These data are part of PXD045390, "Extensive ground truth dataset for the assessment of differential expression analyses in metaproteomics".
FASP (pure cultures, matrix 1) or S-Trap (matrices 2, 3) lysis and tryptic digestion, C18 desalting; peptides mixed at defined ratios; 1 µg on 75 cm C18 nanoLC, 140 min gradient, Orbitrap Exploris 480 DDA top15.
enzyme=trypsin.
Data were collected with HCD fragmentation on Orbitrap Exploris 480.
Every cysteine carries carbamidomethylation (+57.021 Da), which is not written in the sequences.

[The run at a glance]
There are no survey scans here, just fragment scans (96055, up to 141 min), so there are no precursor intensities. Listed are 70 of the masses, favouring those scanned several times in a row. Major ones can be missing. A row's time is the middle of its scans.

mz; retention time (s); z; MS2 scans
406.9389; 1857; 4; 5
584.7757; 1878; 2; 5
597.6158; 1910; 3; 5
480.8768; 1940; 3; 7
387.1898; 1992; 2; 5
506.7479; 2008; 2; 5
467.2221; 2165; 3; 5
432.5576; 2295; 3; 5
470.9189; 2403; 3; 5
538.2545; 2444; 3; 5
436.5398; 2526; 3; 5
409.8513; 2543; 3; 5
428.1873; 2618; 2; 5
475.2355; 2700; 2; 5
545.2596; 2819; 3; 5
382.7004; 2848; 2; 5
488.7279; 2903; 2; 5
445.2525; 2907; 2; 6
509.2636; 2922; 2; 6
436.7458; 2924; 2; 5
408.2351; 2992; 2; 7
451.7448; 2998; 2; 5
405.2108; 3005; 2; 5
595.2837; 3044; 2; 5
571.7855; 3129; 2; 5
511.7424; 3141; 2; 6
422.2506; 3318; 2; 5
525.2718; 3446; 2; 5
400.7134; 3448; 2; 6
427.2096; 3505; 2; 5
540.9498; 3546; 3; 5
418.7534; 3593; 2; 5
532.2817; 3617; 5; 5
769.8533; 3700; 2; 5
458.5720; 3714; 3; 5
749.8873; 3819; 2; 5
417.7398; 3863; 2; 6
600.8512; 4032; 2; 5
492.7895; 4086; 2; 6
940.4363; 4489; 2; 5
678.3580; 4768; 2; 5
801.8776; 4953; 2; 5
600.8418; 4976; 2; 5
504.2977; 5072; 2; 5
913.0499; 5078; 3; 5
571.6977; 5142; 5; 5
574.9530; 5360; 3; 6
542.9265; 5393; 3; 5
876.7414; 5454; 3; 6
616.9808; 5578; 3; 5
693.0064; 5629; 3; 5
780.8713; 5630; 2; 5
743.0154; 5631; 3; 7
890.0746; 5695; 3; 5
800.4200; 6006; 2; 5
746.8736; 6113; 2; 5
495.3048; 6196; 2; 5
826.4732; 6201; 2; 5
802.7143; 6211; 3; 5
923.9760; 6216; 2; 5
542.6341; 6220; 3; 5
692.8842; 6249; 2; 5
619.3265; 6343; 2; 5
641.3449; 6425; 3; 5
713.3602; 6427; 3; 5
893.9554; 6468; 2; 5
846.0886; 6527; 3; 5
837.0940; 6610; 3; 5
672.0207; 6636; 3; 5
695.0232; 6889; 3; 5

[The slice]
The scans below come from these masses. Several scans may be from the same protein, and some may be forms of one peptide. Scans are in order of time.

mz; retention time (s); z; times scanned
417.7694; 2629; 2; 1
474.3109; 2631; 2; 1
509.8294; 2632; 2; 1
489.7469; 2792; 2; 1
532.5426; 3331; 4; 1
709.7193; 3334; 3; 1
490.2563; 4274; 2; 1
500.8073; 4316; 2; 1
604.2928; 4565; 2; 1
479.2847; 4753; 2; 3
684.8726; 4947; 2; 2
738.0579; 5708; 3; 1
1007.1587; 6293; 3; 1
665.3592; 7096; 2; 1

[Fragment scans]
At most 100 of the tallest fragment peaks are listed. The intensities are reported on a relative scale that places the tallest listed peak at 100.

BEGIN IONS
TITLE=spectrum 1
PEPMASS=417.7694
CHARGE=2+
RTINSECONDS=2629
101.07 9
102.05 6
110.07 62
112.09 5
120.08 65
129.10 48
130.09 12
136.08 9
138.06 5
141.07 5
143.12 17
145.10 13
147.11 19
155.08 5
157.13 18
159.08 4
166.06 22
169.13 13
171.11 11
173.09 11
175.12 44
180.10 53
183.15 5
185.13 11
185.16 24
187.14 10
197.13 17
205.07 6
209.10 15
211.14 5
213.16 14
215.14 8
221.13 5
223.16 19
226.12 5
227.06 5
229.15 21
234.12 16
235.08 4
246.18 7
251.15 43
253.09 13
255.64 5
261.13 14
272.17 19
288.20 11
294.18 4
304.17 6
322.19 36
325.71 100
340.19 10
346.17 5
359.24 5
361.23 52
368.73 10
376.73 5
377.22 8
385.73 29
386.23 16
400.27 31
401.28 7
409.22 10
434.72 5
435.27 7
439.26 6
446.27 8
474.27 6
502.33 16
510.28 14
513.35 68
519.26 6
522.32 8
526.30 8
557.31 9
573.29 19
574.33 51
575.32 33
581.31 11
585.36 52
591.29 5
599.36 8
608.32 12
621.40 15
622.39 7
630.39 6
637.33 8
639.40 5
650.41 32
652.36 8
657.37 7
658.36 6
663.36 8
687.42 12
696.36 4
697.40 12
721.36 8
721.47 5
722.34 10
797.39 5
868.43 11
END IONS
Sequences that fit: {"IAHLKPR": "99%"}
Marked peaks: 110.07: H immonium, 112.09: R-NH3 immonium, 157.13: a2, 175.12: y1, 185.13: b2, 272.17: y2, 304.17: b3-H2O, 322.19: b3, 325.71: y5^2, 361.23: y6^2, 400.27: y3, 435.27: b4, 513.35: y4, 650.41: y5

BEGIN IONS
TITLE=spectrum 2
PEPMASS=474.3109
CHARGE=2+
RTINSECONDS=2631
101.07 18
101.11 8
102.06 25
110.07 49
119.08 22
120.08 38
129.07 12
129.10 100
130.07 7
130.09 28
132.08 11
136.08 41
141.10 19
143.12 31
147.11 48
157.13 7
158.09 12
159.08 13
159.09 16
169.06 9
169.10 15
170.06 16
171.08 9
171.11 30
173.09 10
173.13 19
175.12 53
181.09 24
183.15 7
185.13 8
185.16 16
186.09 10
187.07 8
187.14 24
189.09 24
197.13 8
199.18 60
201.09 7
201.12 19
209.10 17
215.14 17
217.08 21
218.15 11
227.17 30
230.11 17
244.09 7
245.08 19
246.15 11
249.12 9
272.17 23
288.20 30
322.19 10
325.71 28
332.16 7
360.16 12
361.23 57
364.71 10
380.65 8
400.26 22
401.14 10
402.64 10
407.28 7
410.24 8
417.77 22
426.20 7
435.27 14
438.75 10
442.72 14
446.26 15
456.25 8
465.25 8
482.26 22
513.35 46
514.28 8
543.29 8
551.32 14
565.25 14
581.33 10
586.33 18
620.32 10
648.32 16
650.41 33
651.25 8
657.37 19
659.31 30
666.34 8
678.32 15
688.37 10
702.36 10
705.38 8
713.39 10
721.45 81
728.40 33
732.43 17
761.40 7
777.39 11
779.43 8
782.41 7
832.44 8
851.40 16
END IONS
Relative to scan 1, this peptide measures about 113.08 Da heavier. Recurring here: that scan's y1, y2, y3, y4, y5, y5^2 and y6^2. Shifted by that mass: that scan's b3 to 435.27 (b4 here).
Sequences that fit: {"LIAHLKPR": "99%"}
Marked peaks: 101.11: K immonium, 110.07: H immonium, 158.09: y1-NH3, 175.12: y1, 199.18: a2, 227.17: b2, 272.17: y2, 322.19: internal IAH, 325.71: y5^2, 361.23: y6^2, 400.26: y3, 407.28: a4, 417.77: y7^2, 435.27: b4, 513.35: y4, 650.41: y5, 721.45: y6

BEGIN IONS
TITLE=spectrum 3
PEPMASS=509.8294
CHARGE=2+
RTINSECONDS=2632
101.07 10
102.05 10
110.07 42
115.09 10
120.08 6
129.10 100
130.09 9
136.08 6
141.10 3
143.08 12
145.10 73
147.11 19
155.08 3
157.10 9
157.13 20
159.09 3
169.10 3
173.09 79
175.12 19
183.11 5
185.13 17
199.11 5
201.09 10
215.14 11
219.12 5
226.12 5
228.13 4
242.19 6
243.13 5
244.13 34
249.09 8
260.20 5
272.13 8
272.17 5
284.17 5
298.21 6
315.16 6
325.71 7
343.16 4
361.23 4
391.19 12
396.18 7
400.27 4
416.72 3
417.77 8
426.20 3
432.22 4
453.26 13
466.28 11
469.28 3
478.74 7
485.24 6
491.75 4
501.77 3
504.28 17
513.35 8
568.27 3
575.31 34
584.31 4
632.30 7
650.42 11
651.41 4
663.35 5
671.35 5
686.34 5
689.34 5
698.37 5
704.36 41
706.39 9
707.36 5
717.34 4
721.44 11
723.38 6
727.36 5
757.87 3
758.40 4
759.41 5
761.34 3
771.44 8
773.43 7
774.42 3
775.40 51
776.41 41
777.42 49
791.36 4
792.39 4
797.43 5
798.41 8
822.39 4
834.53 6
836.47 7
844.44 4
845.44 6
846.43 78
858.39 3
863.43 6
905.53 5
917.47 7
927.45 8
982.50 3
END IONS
Relative to scan 2, the neutral mass is about 71.04 Da heavier. The peaks in common include that scan's y1, y2, y3, y4, y5^2, y6, y6^2 and y7^2. Shifted by that mass: scan 2's b2 to 298.21 (b3 here).
Sequences that fit: {"ALIAHLKPR": "90%"}
Marked peaks: 110.07: H immonium, 157.13: a2, 175.12: y1, 185.13: b2, 272.17: y2, 298.21: b3, 325.71: y5^2, 361.23: y6^2, 400.27: y3, 417.77: y7^2, 513.35: y4, 721.44: y6, 834.53: y7
Looks chimeric with: TAAAEALSER [z=2] - 173.09: b2, 244.13: b3, 315.16: b4, 391.19: y3, 504.28: y4, 575.31: y5, 704.36: y6, 775.40: y7, 846.43: y8, 917.47: y9

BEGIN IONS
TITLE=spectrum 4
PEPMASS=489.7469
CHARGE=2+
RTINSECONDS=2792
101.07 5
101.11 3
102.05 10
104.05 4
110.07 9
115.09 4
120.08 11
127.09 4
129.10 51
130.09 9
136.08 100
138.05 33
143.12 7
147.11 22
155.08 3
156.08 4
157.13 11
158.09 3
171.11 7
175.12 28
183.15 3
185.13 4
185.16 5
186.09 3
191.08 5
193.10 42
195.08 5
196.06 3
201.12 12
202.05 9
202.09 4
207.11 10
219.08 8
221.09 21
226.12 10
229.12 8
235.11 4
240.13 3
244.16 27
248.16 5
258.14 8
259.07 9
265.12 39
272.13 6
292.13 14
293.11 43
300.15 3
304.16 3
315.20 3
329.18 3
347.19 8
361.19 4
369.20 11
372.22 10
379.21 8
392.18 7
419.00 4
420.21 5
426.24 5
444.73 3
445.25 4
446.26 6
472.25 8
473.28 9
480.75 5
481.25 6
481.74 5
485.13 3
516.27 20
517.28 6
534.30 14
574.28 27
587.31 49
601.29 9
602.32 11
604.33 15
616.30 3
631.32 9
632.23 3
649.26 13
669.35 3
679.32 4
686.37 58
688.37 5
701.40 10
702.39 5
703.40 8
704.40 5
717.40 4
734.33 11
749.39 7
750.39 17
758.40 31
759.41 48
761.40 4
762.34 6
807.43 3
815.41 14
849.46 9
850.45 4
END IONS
Sequences that fit: {"YEVAFGHR": "85%"}
Marked peaks: 102.05: E immonium, 110.07: H immonium, 120.08: F immonium, 136.08: Y immonium, 158.09: y1-NH3, 175.12: y1, 265.12: a2, 293.11: b2, 300.15: internal EVA, 369.20: y3, 392.18: b3, 516.27: y4, 587.31: y5, 669.35: y6-NH3, 686.37: y6, 815.41: y7

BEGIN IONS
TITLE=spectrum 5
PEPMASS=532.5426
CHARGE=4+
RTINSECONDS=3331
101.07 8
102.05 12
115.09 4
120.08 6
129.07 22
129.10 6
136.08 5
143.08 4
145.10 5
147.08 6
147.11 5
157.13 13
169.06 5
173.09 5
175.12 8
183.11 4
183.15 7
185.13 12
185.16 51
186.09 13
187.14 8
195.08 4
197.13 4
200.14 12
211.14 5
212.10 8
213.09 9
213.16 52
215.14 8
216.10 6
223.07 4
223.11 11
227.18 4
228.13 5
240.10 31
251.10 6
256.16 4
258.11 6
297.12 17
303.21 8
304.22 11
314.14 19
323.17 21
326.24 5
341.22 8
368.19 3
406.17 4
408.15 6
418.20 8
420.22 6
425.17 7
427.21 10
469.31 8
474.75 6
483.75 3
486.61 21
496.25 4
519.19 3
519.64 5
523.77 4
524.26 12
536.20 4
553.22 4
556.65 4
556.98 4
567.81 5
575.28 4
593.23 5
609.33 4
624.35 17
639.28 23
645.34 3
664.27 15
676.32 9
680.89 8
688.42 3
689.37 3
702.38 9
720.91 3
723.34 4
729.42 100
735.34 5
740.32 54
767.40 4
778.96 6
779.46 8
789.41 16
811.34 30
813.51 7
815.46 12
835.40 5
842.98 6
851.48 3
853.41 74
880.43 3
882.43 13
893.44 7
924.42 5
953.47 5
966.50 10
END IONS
Sequences that fit: {"EQGQQVPILVRPHPQTSGR": "99%"}
Marked peaks: 101.07: Q immonium, 102.05: a1, 175.12: y1, 240.10: b2-H2O, 258.11: b2, 297.12: b3-H2O, 314.14: internal QGQ, 323.17: y6^2, 420.22: y4, 425.17: b4-H2O, 486.61: y13^3, 519.64: y14^3, 567.81: y10^2, 624.35: y11^2, 645.34: y6, 680.89: y12^2, 720.91: y13-NH3^2, 729.42: y13^2, 778.96: y14^2, 779.46: y14^2+i, 842.98: y15^2
Looks chimeric with: VLLTDTTM[Oxidation]R [z=2] - 213.16: b2, 326.24: b3, 639.28: y5, 740.32: y6, 853.41: y7, 966.50: y8

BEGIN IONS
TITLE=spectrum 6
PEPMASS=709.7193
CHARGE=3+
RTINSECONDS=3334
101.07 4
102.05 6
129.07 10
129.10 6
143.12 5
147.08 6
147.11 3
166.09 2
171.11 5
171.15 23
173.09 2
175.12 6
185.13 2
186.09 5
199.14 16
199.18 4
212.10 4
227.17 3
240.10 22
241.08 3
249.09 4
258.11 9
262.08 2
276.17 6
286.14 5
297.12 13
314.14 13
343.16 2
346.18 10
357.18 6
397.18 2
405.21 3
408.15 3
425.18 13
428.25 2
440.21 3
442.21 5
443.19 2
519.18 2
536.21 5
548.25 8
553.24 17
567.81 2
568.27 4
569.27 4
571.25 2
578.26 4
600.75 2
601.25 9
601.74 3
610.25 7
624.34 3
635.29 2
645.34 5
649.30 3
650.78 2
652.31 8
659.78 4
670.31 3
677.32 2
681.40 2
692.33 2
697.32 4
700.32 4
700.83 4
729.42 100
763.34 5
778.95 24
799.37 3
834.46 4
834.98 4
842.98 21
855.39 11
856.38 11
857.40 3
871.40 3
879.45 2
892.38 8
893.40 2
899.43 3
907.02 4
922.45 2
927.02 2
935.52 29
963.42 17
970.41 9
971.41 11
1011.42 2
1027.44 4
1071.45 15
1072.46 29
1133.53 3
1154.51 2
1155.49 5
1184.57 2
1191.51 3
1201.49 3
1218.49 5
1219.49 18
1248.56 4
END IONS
Same neutral mass as scan 5, at another charge and at about the same time. The peaks in common include that scan's b2, y1, y6, y10^2, y11^2, y13^2, y14^2 and y15^2.
Sequences that fit: {"EQGQQVPILVRPHPQTSGR": "99%"}
Marked peaks: 101.07: Q immonium, 102.05: a1, 175.12: y1, 186.09: internal QG, 199.18: internal IL-CO, 227.17: internal IL, 240.10: b2-H2O, 241.08: b2-NH3, 258.11: b2, 297.12: b3-H2O, 314.14: internal QGQ, 425.18: b4-H2O, 442.21: internal QGQQ, 443.19: b4, 553.24: b5-H2O, 567.81: y10^2, 571.25: b5, 624.34: y11^2, 645.34: y6, 652.31: b6-H2O, 670.31: b6, 729.42: y13^2, 778.95: y14^2, 834.46: y15-NH3^2, 842.98: y15^2, 879.45: y8, 907.02: y16^2, 927.02: y17-NH3^2, 935.52: y17^2
Looks chimeric with: VVM[Oxidation]TDGTEYETR [z=2] - 199.14: b2, 276.17: y2, 346.18: b3, 405.21: y3, 568.27: y4, 855.39: y7, 970.41: y8, 1071.45: y9, 1218.49: y10

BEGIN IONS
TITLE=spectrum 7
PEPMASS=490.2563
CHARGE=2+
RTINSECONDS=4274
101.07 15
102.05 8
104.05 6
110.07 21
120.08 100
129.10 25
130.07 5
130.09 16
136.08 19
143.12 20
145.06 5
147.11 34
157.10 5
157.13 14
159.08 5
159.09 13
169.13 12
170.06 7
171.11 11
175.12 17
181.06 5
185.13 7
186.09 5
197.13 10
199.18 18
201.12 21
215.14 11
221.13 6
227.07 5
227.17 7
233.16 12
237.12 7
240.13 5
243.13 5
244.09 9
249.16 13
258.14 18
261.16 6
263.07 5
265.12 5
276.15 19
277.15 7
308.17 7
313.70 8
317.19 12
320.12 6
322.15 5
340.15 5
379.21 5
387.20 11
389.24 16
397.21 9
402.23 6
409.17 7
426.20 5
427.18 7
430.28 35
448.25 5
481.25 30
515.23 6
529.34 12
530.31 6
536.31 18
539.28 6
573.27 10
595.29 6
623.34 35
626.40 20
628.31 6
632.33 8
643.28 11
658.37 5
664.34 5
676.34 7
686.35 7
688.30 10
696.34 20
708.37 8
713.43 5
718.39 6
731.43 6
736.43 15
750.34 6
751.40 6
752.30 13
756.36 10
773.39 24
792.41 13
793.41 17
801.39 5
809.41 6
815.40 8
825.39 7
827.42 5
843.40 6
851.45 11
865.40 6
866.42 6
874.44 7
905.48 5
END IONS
Sequences that fit: {"QDLSFIEK": "99%"}
Marked peaks: 101.07: a1, 102.05: E immonium, 120.08: F immonium, 129.10: y1-H2O, 130.09: y1-NH3, 147.11: y1, 227.07: b2-NH3, 244.09: b2, 258.14: y2-H2O, 276.15: y2, 340.15: b3-NH3, 389.24: y3, 426.20: b4-H2O, 427.18: b4-NH3, 481.25: precursor-H2O^2, 536.31: y4, 573.27: b5-H2O, 623.34: y5, 686.35: b6-H2O, 736.43: y6, 815.40: b7-H2O, 851.45: y7

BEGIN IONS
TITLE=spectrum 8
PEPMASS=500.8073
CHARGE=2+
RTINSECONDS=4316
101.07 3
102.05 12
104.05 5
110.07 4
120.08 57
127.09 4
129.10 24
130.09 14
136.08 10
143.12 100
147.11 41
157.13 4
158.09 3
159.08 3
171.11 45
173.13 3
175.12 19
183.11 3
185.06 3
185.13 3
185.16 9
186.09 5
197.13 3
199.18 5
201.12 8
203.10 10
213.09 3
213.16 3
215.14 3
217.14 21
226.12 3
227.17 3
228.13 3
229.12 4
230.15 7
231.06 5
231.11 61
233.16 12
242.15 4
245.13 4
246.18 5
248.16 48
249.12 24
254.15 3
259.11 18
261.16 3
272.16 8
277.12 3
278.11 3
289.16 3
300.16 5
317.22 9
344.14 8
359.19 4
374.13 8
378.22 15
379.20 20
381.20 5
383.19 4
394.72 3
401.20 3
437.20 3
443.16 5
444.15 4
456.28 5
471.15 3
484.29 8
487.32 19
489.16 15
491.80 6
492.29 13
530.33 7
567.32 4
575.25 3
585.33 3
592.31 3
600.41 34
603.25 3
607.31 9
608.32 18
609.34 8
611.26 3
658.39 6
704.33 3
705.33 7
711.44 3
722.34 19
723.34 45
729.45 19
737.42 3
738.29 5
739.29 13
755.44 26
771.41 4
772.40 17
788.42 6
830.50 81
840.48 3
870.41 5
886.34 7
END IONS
Sequences that fit: {"AVTELGLAVK": "99%"}
Marked peaks: 102.05: E immonium, 129.10: y1-H2O, 130.09: y1-NH3, 143.12: a2, 147.11: y1, 171.11: b2, 242.15: internal GLA, 246.18: y2, 254.15: b3-H2O, 272.16: b3, 317.22: y3, 383.19: b4-H2O, 401.20: b4, 456.28: y9-H2O^2, 487.32: y5, 491.80: precursor-H2O^2, 492.29: precursor-NH3^2, 600.41: y6, 711.44: y7-H2O, 729.45: y7, 737.42: b8-H2O, 830.50: y8

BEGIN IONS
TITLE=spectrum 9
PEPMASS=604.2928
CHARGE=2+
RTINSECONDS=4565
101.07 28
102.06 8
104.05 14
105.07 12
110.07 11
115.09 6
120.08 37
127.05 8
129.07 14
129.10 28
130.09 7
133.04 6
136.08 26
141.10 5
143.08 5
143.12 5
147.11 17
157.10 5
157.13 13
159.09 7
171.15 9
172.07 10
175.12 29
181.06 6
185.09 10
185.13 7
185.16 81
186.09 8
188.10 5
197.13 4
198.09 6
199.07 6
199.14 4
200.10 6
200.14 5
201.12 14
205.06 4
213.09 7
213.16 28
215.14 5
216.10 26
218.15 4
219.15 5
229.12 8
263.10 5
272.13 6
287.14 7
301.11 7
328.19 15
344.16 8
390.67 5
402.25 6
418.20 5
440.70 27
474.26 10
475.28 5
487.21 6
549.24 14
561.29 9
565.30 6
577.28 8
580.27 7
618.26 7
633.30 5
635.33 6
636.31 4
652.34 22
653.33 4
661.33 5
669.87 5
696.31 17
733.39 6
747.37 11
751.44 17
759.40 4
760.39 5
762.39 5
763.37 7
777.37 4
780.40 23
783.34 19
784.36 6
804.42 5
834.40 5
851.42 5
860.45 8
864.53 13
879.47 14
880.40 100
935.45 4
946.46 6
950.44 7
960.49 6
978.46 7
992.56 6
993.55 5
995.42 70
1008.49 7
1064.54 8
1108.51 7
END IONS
Sequences that fit: {"VIDPSFMQDR": "99%"}
Marked peaks: 101.07: Q immonium, 104.05: M immonium, 120.08: F immonium, 175.12: y1, 185.16: a2, 213.16: b2, 328.19: b3, 418.20: y3, 440.70: y7^2, 549.24: y4, 696.31: y5, 783.34: y6, 880.40: y7, 995.42: y8, 1108.51: y9

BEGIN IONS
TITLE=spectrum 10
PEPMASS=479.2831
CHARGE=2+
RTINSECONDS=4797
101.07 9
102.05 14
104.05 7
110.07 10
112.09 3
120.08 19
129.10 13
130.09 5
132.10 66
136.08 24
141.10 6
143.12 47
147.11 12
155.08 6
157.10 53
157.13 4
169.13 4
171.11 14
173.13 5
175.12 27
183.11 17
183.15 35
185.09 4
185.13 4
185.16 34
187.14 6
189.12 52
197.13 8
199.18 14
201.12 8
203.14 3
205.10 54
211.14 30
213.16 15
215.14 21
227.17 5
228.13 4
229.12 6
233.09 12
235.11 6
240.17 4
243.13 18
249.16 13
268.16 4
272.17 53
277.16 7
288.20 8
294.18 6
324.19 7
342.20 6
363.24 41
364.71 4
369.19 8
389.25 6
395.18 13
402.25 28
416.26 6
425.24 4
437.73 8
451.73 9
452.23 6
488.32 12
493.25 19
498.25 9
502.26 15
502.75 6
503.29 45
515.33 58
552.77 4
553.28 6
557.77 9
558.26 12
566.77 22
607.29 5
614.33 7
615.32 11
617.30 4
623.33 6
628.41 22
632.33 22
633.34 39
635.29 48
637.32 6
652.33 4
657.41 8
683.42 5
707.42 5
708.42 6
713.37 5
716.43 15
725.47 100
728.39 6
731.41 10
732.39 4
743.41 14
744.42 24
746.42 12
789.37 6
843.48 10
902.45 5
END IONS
Sequences that fit: {"TMPLLGVAR": "99%"}
Marked peaks: 104.05: M immonium, 112.09: R-NH3 immonium, 175.12: y1, 205.10: a2, 228.13: internal GVA, 233.09: b2, 363.24: y7^2, 402.25: y4, 515.33: y5, 628.41: y6, 725.47: y7

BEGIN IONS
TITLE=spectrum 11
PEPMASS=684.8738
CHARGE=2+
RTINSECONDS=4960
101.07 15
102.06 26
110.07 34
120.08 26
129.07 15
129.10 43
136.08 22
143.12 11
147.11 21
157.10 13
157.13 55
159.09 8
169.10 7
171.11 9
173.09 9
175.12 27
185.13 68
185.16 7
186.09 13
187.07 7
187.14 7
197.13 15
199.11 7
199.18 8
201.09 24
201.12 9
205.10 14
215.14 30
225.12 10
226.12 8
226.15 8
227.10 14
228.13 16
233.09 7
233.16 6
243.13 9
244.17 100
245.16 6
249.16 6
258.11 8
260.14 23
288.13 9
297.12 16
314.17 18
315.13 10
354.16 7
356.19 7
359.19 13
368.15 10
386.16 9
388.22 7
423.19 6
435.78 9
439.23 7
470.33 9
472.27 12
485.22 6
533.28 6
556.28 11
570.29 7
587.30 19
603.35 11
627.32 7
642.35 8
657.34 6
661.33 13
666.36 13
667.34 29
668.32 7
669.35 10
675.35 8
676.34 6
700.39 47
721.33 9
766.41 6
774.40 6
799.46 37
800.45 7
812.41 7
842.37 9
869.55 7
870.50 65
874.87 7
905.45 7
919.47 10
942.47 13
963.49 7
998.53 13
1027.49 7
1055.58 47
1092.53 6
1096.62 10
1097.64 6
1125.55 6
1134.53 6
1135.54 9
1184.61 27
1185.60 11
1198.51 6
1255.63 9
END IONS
Sequences that fit: {"LAEGQAVIDLDPK": "99%"}
Marked peaks: 101.07: Q immonium, 102.06: E immonium, 129.10: y1-H2O, 147.11: y1, 157.13: a2, 185.13: b2, 226.15: y2-H2O, 244.17: y2, 258.11: internal AEG, 297.12: internal EGQ-H2O, 314.17: b3, 315.13: internal EGQ, 356.19: internal GQAV, 359.19: y3, 472.27: y4, 570.29: b6, 587.30: y5, 669.35: b7, 700.39: y6, 799.46: y7, 870.50: y8, 1055.58: y10, 1184.61: y11

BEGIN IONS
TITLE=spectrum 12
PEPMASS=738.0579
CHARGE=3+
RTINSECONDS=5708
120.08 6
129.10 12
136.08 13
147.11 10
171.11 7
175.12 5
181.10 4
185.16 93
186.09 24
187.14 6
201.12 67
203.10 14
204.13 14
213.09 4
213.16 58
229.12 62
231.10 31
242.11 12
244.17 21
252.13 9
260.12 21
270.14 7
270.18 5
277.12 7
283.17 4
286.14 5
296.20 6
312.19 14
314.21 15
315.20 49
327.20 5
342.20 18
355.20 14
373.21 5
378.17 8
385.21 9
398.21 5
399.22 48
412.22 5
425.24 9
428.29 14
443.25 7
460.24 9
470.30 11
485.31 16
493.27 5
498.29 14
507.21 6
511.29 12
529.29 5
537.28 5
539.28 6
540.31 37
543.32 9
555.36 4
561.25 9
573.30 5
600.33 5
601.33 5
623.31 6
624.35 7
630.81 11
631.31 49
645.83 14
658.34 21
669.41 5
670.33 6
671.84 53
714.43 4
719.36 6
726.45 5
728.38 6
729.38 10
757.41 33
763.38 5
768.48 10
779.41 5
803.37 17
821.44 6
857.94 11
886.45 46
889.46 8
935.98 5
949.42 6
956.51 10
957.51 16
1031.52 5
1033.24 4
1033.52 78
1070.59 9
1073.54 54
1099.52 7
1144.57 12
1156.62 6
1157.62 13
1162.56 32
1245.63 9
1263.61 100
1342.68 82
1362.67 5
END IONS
Sequences that fit: {"DILGVSATIPTAPSPHDPQAPK": "99%"}
Marked peaks: 129.10: y1-H2O, 147.11: y1, 171.11: internal LG, 201.12: a2, 213.09: internal DP, 229.12: b2, 242.11: internal SAT-H2O, 244.17: y2, 252.13: internal PTA-H2O, 260.12: internal SAT, 270.14: internal PTA, 270.18: internal LGV, 312.19: internal TIP, 314.21: a3, 315.20: y3, 342.20: b3, 373.21: internal SATI, 399.22: b4, 470.30: a5, 498.29: b5, 540.31: y5, 623.31: y12^2, 671.84: y13^2, 728.38: y14^2, 757.41: b8, 779.41: b16^2, 857.94: y17^2, 889.46: y8, 935.98: y19^2, 1033.52: b21^2, 1073.54: y10, 1144.57: y11, 1245.63: y12, 1342.68: y13
Looks chimeric with: LVTEFEVDDLPAK [z=2] - 213.16: b2, 428.29: y4, 443.25: b4, 658.34: y6, 719.36: b6, 886.45: y8, 1162.56: y10, 1263.61: y11, 1362.67: y12

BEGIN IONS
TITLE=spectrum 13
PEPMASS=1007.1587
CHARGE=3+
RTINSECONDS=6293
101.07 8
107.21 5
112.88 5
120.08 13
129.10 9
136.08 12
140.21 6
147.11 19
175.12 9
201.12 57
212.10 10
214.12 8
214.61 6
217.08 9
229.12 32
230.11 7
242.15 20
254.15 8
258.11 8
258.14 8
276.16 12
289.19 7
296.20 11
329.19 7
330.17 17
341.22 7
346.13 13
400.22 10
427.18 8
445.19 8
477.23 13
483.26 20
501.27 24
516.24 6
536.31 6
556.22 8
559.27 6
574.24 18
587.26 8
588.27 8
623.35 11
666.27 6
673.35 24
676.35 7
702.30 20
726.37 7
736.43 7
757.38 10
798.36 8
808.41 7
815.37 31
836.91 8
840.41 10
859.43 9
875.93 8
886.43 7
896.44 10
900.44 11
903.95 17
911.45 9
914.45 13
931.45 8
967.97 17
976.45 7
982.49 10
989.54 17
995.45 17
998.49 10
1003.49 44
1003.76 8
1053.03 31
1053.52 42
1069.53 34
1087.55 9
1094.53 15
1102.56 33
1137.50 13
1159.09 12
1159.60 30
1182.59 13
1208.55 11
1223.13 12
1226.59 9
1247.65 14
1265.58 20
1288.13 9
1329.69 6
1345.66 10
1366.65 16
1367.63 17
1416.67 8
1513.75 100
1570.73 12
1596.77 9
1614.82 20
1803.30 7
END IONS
Sequences that fit: {"DLTDEQLVVAQGQENNERQDLSFIEK selected as M+1": "99%"}
Marked peaks: 101.07: Q immonium, 120.08: F immonium, 129.10: y1-H2O, 147.11: y1, 201.12: a2, 229.12: b2, 258.14: y2-H2O, 276.16: y2, 330.17: b3, 341.22: internal QLV, 346.13: internal TDE, 427.18: b4-H2O, 445.19: b4, 477.23: internal SFIE, 536.31: y4, 556.22: b5-H2O, 574.24: b5, 623.35: y5, 702.30: b6, 736.43: y6, 798.36: b7-NH3, 815.37: b7, 896.44: b8-H2O, 903.95: y15^2, 914.45: b8, 967.97: y16^2, 1003.49: y17^2, 1053.03: y18^2, 1102.56: y19^2, 1159.09: y20^2, 1159.60: y20^2+i, 1223.13: y21^2, 1247.65: y10-NH3

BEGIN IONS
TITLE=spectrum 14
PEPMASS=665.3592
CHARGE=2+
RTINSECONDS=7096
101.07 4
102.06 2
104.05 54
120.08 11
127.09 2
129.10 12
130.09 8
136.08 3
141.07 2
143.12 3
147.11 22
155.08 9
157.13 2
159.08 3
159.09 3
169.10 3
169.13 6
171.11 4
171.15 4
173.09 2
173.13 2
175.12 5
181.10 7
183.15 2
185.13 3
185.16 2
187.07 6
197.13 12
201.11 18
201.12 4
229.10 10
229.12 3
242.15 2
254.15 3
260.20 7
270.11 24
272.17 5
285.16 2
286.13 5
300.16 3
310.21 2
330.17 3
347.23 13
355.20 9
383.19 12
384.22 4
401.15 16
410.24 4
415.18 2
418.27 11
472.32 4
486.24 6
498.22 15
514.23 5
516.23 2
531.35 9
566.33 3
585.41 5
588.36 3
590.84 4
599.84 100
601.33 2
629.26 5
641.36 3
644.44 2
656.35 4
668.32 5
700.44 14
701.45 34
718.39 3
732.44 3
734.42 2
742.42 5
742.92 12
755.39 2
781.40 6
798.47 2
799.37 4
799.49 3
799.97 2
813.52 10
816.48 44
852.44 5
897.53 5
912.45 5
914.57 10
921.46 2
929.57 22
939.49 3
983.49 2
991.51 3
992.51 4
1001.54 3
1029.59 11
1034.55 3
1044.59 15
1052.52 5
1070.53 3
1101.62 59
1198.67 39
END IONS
Sequences that fit: {"MPGDIDGLLASIK": "65%", "MPGDIDGLLASLK": "30%"}
Marked peaks for the leading candidate: 104.05: M immonium, 127.09: internal PG-CO, 129.10: y1-H2O, 130.09: y1-NH3, 141.07: internal AS-H2O, 143.12: internal GL-CO, 147.11: y1, 155.08: internal PG, 157.13: internal LA-CO, 159.08: internal AS, 171.11: internal GL, 173.13: internal SI-CO, 185.13: internal LA, 201.11: a2, 201.12: internal SI, 229.10: b2, 260.20: y2, 270.11: internal PGD, 286.13: b3, 347.23: y3, 383.19: internal PGDI, 401.15: b4, 418.27: y4, 486.24: a5, 498.22: internal PGDID, 514.23: b5, 531.35: y5, 590.84: y12-H2O^2, 599.84: y12^2, 629.26: b6, 644.44: y6, 656.35: precursor-H2O^2, 701.45: y7, 798.47: y8-H2O, 799.37: b8, 816.48: y8, 912.45: b9, 929.57: y9, 983.49: b10, 1044.59: y10, 1052.52: b11-H2O, 1070.53: b11, 1101.62: y11, 1198.67: y12

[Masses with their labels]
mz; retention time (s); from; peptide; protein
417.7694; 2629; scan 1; IAHLKPR; repB
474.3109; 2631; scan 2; LIAHLKPR; repB
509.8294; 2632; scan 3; ALIAHLKPR; repB
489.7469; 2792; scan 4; YEVAFGHR; repB
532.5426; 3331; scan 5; EQGQQVPILVRPHPQTSGR; repB
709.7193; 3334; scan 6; EQGQQVPILVRPHPQTSGR; repB
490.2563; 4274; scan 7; QDLSFIEK; repB
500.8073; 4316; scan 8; AVTELGLAVK; repB
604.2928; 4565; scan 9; VIDPSFMQDR; repB
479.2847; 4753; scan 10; TMPLLGVAR; repB
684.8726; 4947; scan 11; LAEGQAVIDLDPK; repB
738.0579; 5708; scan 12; DILGVSATIPTAPSPHDPQAPK; repB
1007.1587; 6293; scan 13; DLTDEQLVVAQGQENNERQDLSFIEK selected as M+1; repB
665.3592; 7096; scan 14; MPGDIDGLLASIK (I or L uncertain); repB

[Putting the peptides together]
- Scans 1, 2, 3, 4, 5, 6, 7, 8, 9, 10, 11, 12, 13 and 14: 13 peptides of Plasmid partitioning protein RepB (repB, A0A6P0C531, Rhizobium leguminosarum). These scans cover residues 5-26, 29-37, 71-133, 137-146, 151-176 and 268-276 of its 341 residues.